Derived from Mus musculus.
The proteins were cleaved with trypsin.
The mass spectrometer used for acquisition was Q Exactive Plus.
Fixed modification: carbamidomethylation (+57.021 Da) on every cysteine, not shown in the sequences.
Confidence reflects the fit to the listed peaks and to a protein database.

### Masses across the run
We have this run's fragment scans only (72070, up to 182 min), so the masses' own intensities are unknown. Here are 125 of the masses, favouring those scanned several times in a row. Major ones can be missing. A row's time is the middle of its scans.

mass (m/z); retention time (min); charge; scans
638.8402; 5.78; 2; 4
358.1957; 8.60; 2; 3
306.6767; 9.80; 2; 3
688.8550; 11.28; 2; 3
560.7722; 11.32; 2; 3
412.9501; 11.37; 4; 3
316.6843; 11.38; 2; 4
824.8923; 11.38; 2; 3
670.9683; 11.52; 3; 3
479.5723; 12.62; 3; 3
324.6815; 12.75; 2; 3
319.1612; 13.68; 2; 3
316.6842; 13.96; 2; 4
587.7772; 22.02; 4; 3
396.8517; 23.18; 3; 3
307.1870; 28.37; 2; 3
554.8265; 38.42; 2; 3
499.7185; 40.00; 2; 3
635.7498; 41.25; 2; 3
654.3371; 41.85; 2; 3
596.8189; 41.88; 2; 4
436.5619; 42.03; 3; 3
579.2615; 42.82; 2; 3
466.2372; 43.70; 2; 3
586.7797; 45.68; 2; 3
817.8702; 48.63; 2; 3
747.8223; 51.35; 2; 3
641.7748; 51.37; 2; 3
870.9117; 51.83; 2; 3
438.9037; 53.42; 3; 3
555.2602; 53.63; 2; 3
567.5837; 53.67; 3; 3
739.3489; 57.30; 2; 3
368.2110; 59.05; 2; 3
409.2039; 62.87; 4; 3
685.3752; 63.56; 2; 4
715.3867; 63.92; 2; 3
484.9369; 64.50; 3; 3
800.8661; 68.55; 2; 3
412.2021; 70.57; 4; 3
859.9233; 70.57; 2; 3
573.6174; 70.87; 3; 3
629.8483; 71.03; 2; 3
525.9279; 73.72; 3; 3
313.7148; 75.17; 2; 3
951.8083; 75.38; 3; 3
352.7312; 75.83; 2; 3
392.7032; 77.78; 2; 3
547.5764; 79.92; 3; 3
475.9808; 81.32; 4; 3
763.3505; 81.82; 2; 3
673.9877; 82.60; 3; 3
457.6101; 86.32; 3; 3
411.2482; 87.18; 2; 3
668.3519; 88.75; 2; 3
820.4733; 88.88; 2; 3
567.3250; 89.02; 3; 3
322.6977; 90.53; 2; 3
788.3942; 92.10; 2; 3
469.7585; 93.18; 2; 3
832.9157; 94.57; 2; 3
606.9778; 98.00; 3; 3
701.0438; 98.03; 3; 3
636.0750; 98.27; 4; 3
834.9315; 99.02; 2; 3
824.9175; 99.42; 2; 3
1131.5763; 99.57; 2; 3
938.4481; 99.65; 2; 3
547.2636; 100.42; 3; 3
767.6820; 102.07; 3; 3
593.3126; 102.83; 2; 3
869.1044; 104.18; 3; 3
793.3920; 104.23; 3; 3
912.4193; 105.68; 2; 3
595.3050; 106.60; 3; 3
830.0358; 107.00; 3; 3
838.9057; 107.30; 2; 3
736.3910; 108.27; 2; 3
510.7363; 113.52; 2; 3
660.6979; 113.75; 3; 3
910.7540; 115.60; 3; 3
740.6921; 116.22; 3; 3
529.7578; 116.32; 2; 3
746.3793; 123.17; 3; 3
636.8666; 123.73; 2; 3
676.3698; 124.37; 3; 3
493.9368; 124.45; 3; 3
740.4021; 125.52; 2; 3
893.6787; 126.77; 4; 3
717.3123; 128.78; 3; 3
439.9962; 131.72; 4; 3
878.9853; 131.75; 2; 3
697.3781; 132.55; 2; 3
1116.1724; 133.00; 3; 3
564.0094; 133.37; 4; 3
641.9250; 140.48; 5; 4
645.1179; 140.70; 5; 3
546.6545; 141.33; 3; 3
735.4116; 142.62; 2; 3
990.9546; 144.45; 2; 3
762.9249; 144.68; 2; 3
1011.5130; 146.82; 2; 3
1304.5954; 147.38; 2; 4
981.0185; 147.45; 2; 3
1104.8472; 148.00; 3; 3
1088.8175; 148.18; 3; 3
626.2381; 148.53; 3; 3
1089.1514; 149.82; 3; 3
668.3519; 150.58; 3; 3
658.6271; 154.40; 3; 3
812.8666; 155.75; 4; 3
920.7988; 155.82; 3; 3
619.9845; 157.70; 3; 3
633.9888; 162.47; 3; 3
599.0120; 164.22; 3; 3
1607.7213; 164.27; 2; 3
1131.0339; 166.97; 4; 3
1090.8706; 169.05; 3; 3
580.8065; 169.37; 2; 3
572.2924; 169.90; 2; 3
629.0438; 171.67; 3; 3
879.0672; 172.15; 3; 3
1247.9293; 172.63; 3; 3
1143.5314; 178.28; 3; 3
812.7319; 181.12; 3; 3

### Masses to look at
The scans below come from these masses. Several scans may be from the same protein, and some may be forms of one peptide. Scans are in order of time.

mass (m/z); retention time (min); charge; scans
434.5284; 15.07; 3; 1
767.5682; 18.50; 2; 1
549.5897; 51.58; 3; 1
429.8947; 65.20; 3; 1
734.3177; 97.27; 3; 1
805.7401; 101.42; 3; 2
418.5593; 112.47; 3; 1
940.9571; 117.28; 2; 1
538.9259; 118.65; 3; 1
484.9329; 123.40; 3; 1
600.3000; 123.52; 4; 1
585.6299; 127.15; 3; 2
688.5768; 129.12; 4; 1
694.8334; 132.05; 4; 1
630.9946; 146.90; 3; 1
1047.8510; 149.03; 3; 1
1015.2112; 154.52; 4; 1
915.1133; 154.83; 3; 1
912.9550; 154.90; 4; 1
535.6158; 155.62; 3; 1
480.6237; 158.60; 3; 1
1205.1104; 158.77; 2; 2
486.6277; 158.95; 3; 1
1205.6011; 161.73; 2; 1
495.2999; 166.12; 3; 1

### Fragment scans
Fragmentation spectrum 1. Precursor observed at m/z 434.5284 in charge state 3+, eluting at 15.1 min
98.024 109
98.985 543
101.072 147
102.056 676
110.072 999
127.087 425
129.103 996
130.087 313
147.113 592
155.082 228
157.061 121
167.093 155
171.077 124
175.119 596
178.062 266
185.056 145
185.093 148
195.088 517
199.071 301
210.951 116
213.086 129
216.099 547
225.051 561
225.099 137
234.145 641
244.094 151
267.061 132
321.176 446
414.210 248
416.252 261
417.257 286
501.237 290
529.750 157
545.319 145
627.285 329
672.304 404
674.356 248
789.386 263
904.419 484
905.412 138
Call: NEGPDDEQNRK [very high]
From: Palmdelphin (Palmd, Q9JHU2)
Fragment annotation:
101.072: immonium Q
102.056: immonium E
129.103: y1-H2O
130.087: y1-NH3
147.113: y1
216.099: a2
244.094: b2
417.257: y3
501.237: y8++
529.750: y9++
545.319: y4
674.356: y5
789.386: y6
904.419: y7

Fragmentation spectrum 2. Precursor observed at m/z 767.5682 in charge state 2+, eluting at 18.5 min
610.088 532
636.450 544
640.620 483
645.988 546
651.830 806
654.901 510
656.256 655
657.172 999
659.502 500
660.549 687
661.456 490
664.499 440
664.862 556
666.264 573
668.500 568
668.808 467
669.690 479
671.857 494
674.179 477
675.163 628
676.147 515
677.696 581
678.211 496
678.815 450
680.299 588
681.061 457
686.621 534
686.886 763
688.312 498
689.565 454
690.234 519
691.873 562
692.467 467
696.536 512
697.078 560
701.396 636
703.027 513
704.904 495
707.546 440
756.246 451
Call: unassigned

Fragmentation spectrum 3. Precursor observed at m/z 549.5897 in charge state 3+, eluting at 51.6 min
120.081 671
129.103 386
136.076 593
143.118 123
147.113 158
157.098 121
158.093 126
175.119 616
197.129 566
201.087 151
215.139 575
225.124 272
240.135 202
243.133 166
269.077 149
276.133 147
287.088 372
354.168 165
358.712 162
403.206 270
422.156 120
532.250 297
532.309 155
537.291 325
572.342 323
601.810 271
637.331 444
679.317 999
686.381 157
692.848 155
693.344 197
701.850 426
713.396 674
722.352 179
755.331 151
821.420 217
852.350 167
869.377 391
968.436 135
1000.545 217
Call: NPARDEEGVFENNR [high]
From: DOMON domain-containing protein FRRS1L (Frrs1l, B1AXV0)
Fragment annotation:
120.081: immonium F
158.093: y1-NH3
175.119: y1
403.206: y3
532.250: y4
679.317: y5
852.350: b8-NH3
869.377: b8

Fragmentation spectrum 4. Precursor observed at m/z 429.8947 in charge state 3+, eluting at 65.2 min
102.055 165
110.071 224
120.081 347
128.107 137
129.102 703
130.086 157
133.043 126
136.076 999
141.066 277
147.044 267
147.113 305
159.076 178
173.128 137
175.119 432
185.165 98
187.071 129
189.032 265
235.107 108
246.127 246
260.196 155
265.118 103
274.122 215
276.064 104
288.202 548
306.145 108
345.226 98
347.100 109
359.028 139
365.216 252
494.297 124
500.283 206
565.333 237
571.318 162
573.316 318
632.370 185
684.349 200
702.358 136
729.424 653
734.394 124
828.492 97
Call: ADCLVPSEIRK [very high]
From: Septin-5 (Septin5, Q9Z2Q6)
Fragment annotation:
102.055: immonium E
129.102: y1-H2O
130.086: y1-NH3
133.043: immonium C(cam)
147.113: y1
159.076: a2
187.071: b2
347.100: b3
365.216: y6++
632.370: y5
729.424: y6
828.492: y7

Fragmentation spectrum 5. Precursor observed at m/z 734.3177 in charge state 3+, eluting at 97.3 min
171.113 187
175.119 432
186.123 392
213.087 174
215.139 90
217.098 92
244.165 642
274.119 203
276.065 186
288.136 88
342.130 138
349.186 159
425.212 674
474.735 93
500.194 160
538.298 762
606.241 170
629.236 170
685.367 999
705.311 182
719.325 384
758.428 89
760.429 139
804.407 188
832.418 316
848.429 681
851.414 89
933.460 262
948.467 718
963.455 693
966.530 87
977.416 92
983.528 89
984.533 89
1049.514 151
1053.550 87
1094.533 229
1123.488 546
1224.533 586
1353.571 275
Call: YGKPGCNAETCDYFLSYR [very high]
From: DOMON domain-containing protein FRRS1L (Frrs1l, B1AXV0)
Fragment annotation:
175.119: y1
186.123: int GK
276.065: int CD
349.186: b3
425.212: y3
500.194: int PGCNA
538.298: y4
629.236: int PGCNAE
685.367: y5
848.429: y6
963.455: y7
977.416: b9
1123.488: y8
1224.533: y9
1353.571: y10

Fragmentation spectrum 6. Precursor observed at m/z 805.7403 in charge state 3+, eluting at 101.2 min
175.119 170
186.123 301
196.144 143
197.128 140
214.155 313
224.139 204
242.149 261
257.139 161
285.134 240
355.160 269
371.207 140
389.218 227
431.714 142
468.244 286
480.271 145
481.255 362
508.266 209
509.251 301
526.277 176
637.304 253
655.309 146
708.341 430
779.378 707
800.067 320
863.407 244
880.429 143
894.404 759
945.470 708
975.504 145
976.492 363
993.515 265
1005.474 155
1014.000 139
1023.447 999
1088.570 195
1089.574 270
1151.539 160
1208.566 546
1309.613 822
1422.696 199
Call: QLFHPEQLITGKEDAANNYAR [very high]
From: Tubulin alpha-1A chain (Tuba1a, P68369) (or a close relative)
Fragment annotation:
175.119: y1
186.123: int GK
214.155: a2
224.139: b2-H2O
242.149: b2
257.139: int FH-CO
285.134: int FH
355.160: int PEQ
371.207: b3-H2O
389.218: b3
431.714: b7-H2O++
468.244: int PEQL
508.266: b4-H2O
509.251: b4-NH3
526.277: b4
637.304: y5
655.309: y12++
708.341: y6
779.378: y7
800.067: precursor-NH3+++
863.407: b7-NH3
880.429: b7
894.404: y8
945.470: y17++
975.504: b8-H2O
976.492: b8-NH3
993.515: b8
1014.000: y18++
1023.447: y9
1089.574: b9-NH3
1151.539: y10
1208.566: y11
1309.613: y12
1422.696: y13

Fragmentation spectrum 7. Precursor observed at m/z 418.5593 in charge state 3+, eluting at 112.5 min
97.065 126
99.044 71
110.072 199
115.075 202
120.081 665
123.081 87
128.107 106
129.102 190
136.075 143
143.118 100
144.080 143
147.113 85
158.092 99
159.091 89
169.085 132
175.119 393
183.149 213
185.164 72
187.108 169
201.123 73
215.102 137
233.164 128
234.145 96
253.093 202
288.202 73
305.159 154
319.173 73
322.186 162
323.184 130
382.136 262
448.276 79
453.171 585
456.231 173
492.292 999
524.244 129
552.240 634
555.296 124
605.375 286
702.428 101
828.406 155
Call: DHEAVPLGIFR [very high]
From: Tubulin polyglutamylase complex subunit 1 (Tpgs1, Q99MS8)
Fragment annotation:
110.072: immonium H
120.081: immonium F
158.092: y1-NH3
175.119: y1
253.093: b2
305.159: y2-NH3
322.186: y2
382.136: b3
453.171: b4
492.292: y4
524.244: a5
552.240: b5
605.375: y5
702.428: y6

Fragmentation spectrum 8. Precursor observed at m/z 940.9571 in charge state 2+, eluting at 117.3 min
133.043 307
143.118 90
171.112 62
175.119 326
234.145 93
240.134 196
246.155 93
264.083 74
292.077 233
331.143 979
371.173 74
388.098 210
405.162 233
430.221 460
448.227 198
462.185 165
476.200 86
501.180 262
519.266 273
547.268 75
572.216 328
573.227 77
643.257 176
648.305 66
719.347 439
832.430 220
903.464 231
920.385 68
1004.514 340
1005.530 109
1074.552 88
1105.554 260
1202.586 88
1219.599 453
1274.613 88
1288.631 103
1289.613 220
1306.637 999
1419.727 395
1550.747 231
Call: AVCMLSNTTAIAEAW[Oxidation]AR [high]
From: Tubulin alpha-1A chain (Tuba1a, P68369) (or a close relative)
Fragment annotation:
133.043: immonium C(cam)
143.118: a2
171.112: b2
175.119: y1
246.155: y2
264.083: int CM-CO
292.077: int CM
331.143: b3
405.162: int CML
430.221: y3-H2O
448.227: y3
462.185: b4
519.266: y4
648.305: y5
719.347: y6
832.430: y7
903.464: y8
1004.514: y9
1105.554: y10
1202.586: y11-NH3
1219.599: y11
1288.631: y12-H2O
1289.613: y12-NH3
1306.637: y12
1419.727: y13
1550.747: y14

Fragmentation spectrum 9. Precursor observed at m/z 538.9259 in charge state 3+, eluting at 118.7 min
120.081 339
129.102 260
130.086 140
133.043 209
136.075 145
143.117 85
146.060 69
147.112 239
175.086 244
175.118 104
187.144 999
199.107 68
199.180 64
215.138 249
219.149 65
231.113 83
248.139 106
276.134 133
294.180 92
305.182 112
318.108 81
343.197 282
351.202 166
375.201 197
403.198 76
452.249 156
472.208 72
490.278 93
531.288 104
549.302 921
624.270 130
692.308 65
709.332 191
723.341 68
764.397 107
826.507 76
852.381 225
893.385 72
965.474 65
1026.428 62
Call: TIQFVDW[Oxidation]CPTGFK [moderate]
From: Tubulin alpha-1A chain (Tuba1a, P68369) (or a close relative), if the peptide is right
Fragment annotation:
120.081: immonium F
129.102: y1-H2O
130.086: y1-NH3
133.043: immonium C(cam)
147.112: y1
187.144: a2
199.107: int PT
215.138: b2
248.139: int QF-CO
276.134: int QF
294.180: y2
318.108: int DW[Oxidation]
343.197: b3
351.202: y3
375.201: int QFV
403.198: int PTGF
452.249: y4
531.288: y5-H2O
549.302: y5
692.308: y6-NH3
709.332: y6
1026.428: y8

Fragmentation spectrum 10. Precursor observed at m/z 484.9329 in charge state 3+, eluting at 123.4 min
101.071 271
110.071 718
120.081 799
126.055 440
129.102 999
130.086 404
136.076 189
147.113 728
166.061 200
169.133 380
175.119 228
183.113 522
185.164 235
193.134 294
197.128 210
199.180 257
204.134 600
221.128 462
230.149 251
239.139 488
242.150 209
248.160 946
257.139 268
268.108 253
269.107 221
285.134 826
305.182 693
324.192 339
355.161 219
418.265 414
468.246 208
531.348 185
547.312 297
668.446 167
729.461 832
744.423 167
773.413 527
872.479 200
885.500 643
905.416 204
Call: [Acetyl]-QLFHPEQLITGK [low]
From: Tubulin alpha-1A chain (Tuba1a, P68369) (or a close relative), if the peptide is right
Fragment annotation:
101.071: immonium Q
110.071: immonium H
120.081: immonium F
129.102: y1-H2O
130.086: y1-NH3
147.113: y1
204.134: y2
305.182: y3
355.161: int PEQ
418.265: y4
468.246: int PEQL
531.348: y5
885.500: y8
905.416: b7-NH3

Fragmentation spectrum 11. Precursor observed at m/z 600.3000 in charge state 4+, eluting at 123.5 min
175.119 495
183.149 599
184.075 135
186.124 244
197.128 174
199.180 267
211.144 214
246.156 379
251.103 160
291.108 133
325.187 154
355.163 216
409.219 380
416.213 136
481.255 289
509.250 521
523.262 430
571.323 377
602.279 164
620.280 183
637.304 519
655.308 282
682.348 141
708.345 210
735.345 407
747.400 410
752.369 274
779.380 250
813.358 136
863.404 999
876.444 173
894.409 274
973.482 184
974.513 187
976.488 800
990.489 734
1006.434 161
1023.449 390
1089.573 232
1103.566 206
Compared with scan 6, the neutral mass is about 17.03 Da lighter. The peaks in common include scan 6's y1, y5, y6, y7, y8, y9 and y12++. Moved by the same mass: that scan's b4 to 509.250, b7 to 863.404, b8 to 976.488.
Call: [Gln->pyro-Glu]-QLFHPEQLITGKEDAANNYAR [very high]
From: Tubulin alpha-1A chain (Tuba1a, P68369) (or a close relative)
Fragment annotation:
175.119: y1
186.124: int GK
197.128: a2
246.156: y2
355.163: b3-NH3
409.219: y3
416.213: int TGKE
481.255: a4
509.250: b4
523.262: y4
620.280: y5-NH3
637.304: y5
655.308: y12++
708.345: y6
735.345: b6
779.380: y7
863.404: b7
894.409: y8
976.488: b8
1023.449: y9
1089.573: b9

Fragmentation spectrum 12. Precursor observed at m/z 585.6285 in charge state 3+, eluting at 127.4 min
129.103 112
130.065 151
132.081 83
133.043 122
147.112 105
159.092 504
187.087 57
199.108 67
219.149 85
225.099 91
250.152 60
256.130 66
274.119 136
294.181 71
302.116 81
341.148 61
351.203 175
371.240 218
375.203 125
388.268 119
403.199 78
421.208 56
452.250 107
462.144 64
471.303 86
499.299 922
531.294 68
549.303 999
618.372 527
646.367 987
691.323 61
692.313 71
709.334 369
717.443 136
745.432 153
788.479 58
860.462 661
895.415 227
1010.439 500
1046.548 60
Call: RTIQFVDWCPTGFK [very high]
From: Tubulin alpha-1A chain (Tuba1a, P68369) (or a close relative)
Fragment annotation:
129.103: y1-H2O
133.043: immonium C(cam)
147.112: y1
159.092: immonium W
199.108: int PT
250.152: b4++
256.130: int PTG
274.119: int DW-CO
294.181: y2
302.116: int DW
351.203: y3
371.240: b3
375.203: int QFV
403.199: int PTGF
452.250: y4
462.144: int DWC
471.303: a4
499.299: b4
531.294: y5-H2O
549.303: y5
618.372: a5
646.367: b5
691.323: y6-H2O
692.313: y6-NH3
709.334: y6
717.443: a6
745.432: b6
860.462: b7
895.415: y7
1010.439: y8
1046.548: b8

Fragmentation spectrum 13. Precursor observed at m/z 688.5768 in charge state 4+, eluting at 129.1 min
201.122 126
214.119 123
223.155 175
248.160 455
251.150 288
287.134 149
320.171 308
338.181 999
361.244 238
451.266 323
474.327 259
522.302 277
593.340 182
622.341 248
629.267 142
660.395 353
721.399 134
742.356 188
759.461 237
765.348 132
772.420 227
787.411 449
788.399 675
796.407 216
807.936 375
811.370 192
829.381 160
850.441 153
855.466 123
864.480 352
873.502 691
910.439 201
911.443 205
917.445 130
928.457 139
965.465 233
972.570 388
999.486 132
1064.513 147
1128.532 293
Call: AYHEQLSVAEITNACFEPAN[Deamidated]QMVK [low]; or AYHEQLSVAEITNACFEPANQ[Deamidated]MVK [very low]
From: Tubulin alpha-1A chain (Tuba1a, P68369) (or a close relative)
Fragment annotation under the best match:
287.134: int TNA
629.267: b5
742.356: b6
788.399: y7
811.370: b7-H2O
829.381: b7
910.439: b8-H2O
911.443: b8-NH3
917.445: y8
928.457: b8
999.486: b9
1064.513: y9
1128.532: b10

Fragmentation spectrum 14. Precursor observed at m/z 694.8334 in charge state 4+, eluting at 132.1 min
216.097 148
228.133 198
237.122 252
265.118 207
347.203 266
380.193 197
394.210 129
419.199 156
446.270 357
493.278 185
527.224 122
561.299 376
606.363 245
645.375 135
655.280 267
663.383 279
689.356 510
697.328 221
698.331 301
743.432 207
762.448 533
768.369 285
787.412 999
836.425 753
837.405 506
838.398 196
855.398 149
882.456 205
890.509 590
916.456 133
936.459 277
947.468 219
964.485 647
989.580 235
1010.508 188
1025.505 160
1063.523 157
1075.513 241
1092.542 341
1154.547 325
Call: not identified

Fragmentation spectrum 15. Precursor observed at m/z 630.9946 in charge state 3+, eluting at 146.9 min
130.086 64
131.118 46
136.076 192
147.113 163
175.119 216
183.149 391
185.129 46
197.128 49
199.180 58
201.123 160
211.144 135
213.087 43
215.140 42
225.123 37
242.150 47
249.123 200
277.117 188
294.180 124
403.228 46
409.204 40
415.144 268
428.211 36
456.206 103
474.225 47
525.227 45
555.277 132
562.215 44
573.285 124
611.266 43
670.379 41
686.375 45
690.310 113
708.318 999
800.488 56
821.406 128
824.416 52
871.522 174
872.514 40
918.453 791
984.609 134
Call: TGESVVLSSIPLPSDDFK [very high]
From: Palmdelphin (Palmd, Q9JHU2)
Fragment annotation:
130.086: y1-NH3
147.113: y1
183.149: int IP-CO
201.123: int LS
211.144: int IP
294.180: y2
409.204: y3
415.144: int PSDD
456.206: b5-H2O
474.225: b5
555.277: b6-H2O
562.215: int PSDDF
573.285: b6
611.266: y5
686.375: b7
690.310: y6-H2O
708.318: y6
821.406: y7
918.453: y8

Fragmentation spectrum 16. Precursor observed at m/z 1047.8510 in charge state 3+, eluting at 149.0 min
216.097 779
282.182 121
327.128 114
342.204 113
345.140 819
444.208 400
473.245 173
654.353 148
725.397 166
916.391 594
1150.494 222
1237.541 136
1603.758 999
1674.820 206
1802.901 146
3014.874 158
Call: SQEVLEGAPLALMQAPVGLSPHPEGCPGSGR [high]
From: Ankyrin repeat domain-containing protein 63 (Ankrd63, A2ARS0)
Fragment annotation:
216.097: b2
282.182: int APL
327.128: b3-H2O
342.204: int EVL
345.140: b3
444.208: b4
473.245: y5
916.391: y9
1150.494: y11
1237.541: y12
1603.758: y16

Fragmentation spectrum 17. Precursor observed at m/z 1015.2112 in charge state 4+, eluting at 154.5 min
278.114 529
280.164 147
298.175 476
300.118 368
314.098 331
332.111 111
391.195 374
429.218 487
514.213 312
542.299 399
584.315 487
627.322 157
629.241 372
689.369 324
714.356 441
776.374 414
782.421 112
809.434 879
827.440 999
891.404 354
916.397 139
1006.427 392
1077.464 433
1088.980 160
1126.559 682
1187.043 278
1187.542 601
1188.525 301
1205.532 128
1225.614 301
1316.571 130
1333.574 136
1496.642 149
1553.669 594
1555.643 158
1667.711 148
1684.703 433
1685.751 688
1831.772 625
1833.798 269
Call: YNIVHSLPSDVDDTEPVTMIFMGYQQADDNEEEKK [very high]
From: Palmdelphin (Palmd, Q9JHU2)
Fragment annotation:
278.114: b2
280.164: int SLP-H2O
298.175: int SLP
300.118: int PSD
391.195: b3
429.218: int PVTM
514.213: int PSDVD
542.299: int PVTMI
627.322: b5
629.241: int PSDVDD
689.369: int PVTMIF
714.356: b6
776.374: y6
809.434: b7-H2O
827.440: b7
891.404: y7
916.397: y15++
1006.427: y8
1077.464: y9
1088.980: y18++
1126.559: b10
1187.043: y20++
1187.542: y20++ isotope
1205.532: y10
1225.614: b11
1316.571: y11-NH3
1333.574: y11
1496.642: y12
1553.669: y13
1684.703: y14
1685.751: b15
1831.772: y15

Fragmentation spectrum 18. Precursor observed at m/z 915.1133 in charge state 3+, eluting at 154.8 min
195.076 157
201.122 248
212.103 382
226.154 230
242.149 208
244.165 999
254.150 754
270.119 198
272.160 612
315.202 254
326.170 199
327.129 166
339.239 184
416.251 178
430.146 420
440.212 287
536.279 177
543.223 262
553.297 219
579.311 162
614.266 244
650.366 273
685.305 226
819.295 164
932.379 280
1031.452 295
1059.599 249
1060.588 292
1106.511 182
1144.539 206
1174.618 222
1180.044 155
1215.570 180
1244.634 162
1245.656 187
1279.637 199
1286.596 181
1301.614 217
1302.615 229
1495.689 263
Call: LASLFGLDQATMGHGNEFFQYTAPK [high]
From: FK506-binding protein 15 (Fkbp15, Q6P9Q6)
Fragment annotation:
226.154: y2-H2O
244.165: y2
254.150: b3-H2O
272.160: b3
315.202: y3
416.251: y4
579.311: y5
1106.511: y20++
1180.044: y21++
1301.614: y11
1302.615: y11 isotope
1495.689: y13

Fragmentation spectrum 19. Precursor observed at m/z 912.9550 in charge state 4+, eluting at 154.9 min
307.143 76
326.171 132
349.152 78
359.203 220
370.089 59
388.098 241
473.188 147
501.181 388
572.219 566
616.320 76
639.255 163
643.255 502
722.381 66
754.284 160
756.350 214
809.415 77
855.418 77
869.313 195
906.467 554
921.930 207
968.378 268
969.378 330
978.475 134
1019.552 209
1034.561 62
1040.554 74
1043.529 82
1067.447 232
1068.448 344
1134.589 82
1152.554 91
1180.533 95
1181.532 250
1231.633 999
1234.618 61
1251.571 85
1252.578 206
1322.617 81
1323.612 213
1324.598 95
Call: SVKVEKEENPEESIEDIYANIPDLPSSYIPSR with an M+1 precursor [high]
From: Palmdelphin (Palmd, Q9JHU2)
Fragment annotation:
326.171: int IPD
349.152: int YAN
359.203: y3
616.320: y11++
722.381: y6
809.415: y7
855.418: b15-H2O++
906.467: y8
921.930: b16++
978.475: b17++
1019.552: y9
1043.529: b9
1134.589: y10
1152.554: b20++
1231.633: y11

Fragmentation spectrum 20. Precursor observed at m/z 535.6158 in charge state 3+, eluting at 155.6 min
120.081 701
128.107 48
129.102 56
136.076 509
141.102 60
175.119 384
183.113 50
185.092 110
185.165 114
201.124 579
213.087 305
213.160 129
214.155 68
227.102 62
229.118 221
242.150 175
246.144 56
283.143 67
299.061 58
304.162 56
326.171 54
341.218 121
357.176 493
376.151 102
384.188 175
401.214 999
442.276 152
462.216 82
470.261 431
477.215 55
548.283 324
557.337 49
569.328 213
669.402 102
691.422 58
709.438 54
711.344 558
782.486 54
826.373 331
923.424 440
Call: DLQLVLPDYFPER [very high]
From: BTB/POZ domain-containing protein KCTD12 (Kctd12, Q6WVG3)
Fragment annotation:
120.081: immonium F
136.076: immonium Y
175.119: y1
185.092: int PD-CO
185.165: int LV-CO
201.124: a2
213.087: int PD
213.160: int LV
214.155: int LQ-CO
227.102: int PE
229.118: b2
242.150: int LQ
304.162: y2
326.171: int LPD
341.218: int QLV
357.176: b3
376.151: int PDY
384.188: y3-NH3
401.214: y3
462.216: y7++
470.261: b4
548.283: y4
569.328: b5
711.344: y5
826.373: y6
923.424: y7

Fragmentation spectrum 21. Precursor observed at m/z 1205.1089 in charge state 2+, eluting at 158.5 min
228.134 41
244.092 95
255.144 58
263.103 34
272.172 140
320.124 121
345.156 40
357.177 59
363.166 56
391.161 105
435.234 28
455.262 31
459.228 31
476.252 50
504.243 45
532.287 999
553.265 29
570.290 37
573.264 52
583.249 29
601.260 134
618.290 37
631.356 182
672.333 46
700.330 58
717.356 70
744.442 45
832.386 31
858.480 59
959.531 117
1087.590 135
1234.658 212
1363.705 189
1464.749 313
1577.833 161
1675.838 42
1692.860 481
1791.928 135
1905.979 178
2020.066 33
Call: FDGALNVDLTEFQTNLVPYPR [very high]
From: Tubulin alpha-1A chain (Tuba1a, P68369) (or a close relative)
Fragment annotation:
228.134: int LN
244.092: int DGA
255.144: y2-NH3
263.103: b2
272.172: y2
320.124: b3
357.177: int DGAL
363.166: a4
391.161: b4
435.234: y3
476.252: a5
504.243: b5
532.287: y4
601.260: b6-NH3
618.290: b6
631.356: y5
700.330: b7-NH3
717.356: b7
744.442: y6
832.386: b8
858.480: y7
959.531: y8
1087.590: y9
1234.658: y10
1363.705: y11
1464.749: y12
1577.833: y13
1675.838: y14-NH3
1692.860: y14
1791.928: y15
1905.979: y16

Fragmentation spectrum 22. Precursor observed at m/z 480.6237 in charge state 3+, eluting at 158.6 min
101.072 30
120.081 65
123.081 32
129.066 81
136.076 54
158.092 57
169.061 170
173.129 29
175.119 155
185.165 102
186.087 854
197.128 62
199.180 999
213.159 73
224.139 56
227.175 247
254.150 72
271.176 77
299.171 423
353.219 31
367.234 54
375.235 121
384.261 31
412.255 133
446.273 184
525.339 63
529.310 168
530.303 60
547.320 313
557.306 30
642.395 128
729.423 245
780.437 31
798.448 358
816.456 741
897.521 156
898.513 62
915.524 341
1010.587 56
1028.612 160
Call: LIGQIVSSIT[Dehydrated]ASLR [moderate]; or LIGQIVSS[Dehydrated]ITASLR [very low]
From: Tubulin alpha-1A chain (Tuba1a, P68369) (or a close relative), if the peptide is right
Fragment annotation under the best match:
101.072: immonium Q
158.092: y1-NH3
175.119: y1
185.165: int IV-CO
186.087: int GQ
197.128: int IT[Dehydrated]
199.180: a2
213.159: int IV
227.175: b2
271.176: y2-NH3
299.171: int IGQ
375.235: y3
384.261: a4
412.255: b4
446.273: y4
525.339: b5
529.310: y5
642.395: y6
729.423: y7
798.448: y8-H2O
816.456: y8
897.521: y9-H2O
915.524: y9
1010.587: y10-H2O
1028.612: y10

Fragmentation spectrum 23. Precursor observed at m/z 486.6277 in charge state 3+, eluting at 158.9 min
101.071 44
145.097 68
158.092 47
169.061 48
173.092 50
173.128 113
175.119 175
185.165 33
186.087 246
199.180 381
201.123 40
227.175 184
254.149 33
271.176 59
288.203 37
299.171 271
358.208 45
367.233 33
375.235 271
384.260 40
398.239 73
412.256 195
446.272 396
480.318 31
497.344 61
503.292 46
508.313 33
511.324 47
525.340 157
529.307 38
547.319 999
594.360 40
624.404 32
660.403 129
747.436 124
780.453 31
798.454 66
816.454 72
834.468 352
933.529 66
Call: LIGQIVSSITASLR [very high]
From: Tubulin alpha-1A chain (Tuba1a, P68369) (or a close relative)
Fragment annotation:
101.071: immonium Q
145.097: int TA-CO
158.092: y1-NH3
173.092: int TA
173.128: int SI-CO
175.119: y1
186.087: int GQ
199.180: a2
201.123: int SI
227.175: b2
271.176: y2-NH3
288.203: y2
299.171: int IGQ
358.208: y3-NH3
375.235: y3
384.260: a4
398.239: int GQIV
412.256: b4
446.272: y4
497.344: a5
508.313: b5-NH3
525.340: b5
529.307: y5-H2O
547.319: y5
624.404: b6
660.403: y6
747.436: y7
816.454: y8-H2O
834.468: y8
933.529: y9

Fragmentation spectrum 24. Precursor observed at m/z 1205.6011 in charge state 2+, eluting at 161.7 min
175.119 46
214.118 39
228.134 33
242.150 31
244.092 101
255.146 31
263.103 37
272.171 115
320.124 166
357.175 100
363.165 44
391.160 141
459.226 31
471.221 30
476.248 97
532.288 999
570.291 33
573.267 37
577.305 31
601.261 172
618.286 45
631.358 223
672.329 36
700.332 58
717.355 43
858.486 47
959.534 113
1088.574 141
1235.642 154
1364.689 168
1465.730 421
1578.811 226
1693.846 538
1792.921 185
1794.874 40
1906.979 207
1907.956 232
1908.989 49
Compared with scan 21, the neutral mass is about 0.98 Da heavier. Shared peaks include that scan's b4, b6, b7, y2, y4, y5, y7 and y8. Shifted by that mass: scan 21's y9 to 1088.574, y10 to 1235.642, y11 to 1364.689, y12 to 1465.730, y13 to 1578.811.
Call: FDGALNVDLTEFQ[Deamidated]TNLVPYPR [very high]
From: Tubulin alpha-1A chain (Tuba1a, P68369) (or a close relative)
Fragment annotation:
175.119: y1
214.118: int NV
228.134: int LN
242.150: int GAL
244.092: int DGA
255.146: y2-NH3
263.103: b2
272.171: y2
320.124: b3
357.175: int DGAL
363.165: a4
391.160: b4
532.288: y4
601.261: b6-NH3
618.286: b6
631.358: y5
700.332: b7-NH3
717.355: b7
858.486: y7
959.534: y8
1088.574: y9
1235.642: y10
1364.689: y11
1465.730: y12
1578.811: y13
1693.846: y14
1792.921: y15
1906.979: y16

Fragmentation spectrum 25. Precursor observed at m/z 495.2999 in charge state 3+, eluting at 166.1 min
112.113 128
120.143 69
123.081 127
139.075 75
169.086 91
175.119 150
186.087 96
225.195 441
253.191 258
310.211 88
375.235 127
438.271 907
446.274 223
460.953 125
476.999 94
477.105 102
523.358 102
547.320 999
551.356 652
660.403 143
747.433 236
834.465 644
Relative to scan 23, the neutral mass is about 26.02 Da heavier. The peaks in common include scan 23's y1, y3, y4, y5, y6, y7 and y8. Shifted by that mass: that scan's b2 to 253.191, b4 to 438.271, b5 to 551.356.
Call: [Delta:H(2)C(2)]-LIGQIVSSITASLR [high]
From: Tubulin alpha-1A chain (Tuba1a, P68369) (or a close relative)
Fragment annotation:
112.113: a1
175.119: y1
186.087: int GQ
225.195: a2
253.191: b2
310.211: b3
375.235: y3
438.271: b4
446.274: y4
523.358: a5
547.320: y5
551.356: b5
660.403: y6
747.433: y7
834.465: y8

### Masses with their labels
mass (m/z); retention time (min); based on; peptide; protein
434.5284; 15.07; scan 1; NEGPDDEQNRK; Palmd
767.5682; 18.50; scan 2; unlabelled; -
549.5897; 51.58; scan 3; NPARDEEGVFENNR; Frrs1l
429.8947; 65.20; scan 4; ADCLVPSEIRK; Septin5
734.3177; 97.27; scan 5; YGKPGCNAETCDYFLSYR; Frrs1l
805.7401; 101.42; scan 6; QLFHPEQLITGKEDAANNYAR; Tuba1a (or a close relative)
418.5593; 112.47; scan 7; DHEAVPLGIFR; Tpgs1
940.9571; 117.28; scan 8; AVCMLSNTTAIAEAW[Oxidation]AR; Tuba1a (or a close relative)
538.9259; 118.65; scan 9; TIQFVDW[Oxidation]CPTGFK (uncertain); Tuba1a (or a close relative), if the peptide is right
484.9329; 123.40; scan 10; [Acetyl]-QLFHPEQLITGK (only a guess); Tuba1a (or a close relative), if the peptide is right
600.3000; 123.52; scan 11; [Gln->pyro-Glu]-QLFHPEQLITGKEDAANNYAR; Tuba1a (or a close relative)
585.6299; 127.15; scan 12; RTIQFVDWCPTGFK; Tuba1a (or a close relative)
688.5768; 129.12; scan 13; AYHEQLSVAEITNACFEPAN[Deamidated]QMVK (site uncertain); Tuba1a (or a close relative)
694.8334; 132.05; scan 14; unlabelled; -
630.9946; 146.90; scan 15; TGESVVLSSIPLPSDDFK; Palmd
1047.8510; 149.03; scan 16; SQEVLEGAPLALMQAPVGLSPHPEGCPGSGR; Ankrd63
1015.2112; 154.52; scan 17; YNIVHSLPSDVDDTEPVTMIFMGYQQADDNEEEKK; Palmd
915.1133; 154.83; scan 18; LASLFGLDQATMGHGNEFFQYTAPK; Fkbp15
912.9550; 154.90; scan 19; SVKVEKEENPEESIEDIYANIPDLPSSYIPSR with an M+1 precursor; Palmd
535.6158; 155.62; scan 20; DLQLVLPDYFPER; Kctd12
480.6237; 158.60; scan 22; LIGQIVSSIT[Dehydrated]ASLR (uncertain); Tuba1a (or a close relative), if the peptide is right
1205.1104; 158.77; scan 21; FDGALNVDLTEFQTNLVPYPR; Tuba1a (or a close relative)
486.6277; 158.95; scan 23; LIGQIVSSITASLR; Tuba1a (or a close relative)
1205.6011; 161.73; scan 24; FDGALNVDLTEFQ[Deamidated]TNLVPYPR; Tuba1a (or a close relative)
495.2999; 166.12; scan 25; [Delta:H(2)C(2)]-LIGQIVSSITASLR; Tuba1a (or a close relative)

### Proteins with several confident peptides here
- Scans 1, 15, 17 and 19: 4 peptides of Palmdelphin (Palmd, Q9JHU2). These scans cover residues 123-154, 160-170, 185-202 and 397-431 of its 551 residues.
- Scans 3 and 5: 2 peptides of DOMON domain-containing protein FRRS1L (Frrs1l, B1AXV0). These scans cover residues 109-126 and 188-201 of its 293 residues.
- Scans 6, 8, 11, 12, 13, 21, 23, 24 and 25: 6 peptides of Tubulin alpha-1A chain (Tuba1a, P68369). These scans cover residues 85-105, 230-264, 281-304, 339-352 and 374-390 of its 451 residues. Each could also come from a close relative. Scans 9, 10 and 22 may belong here too.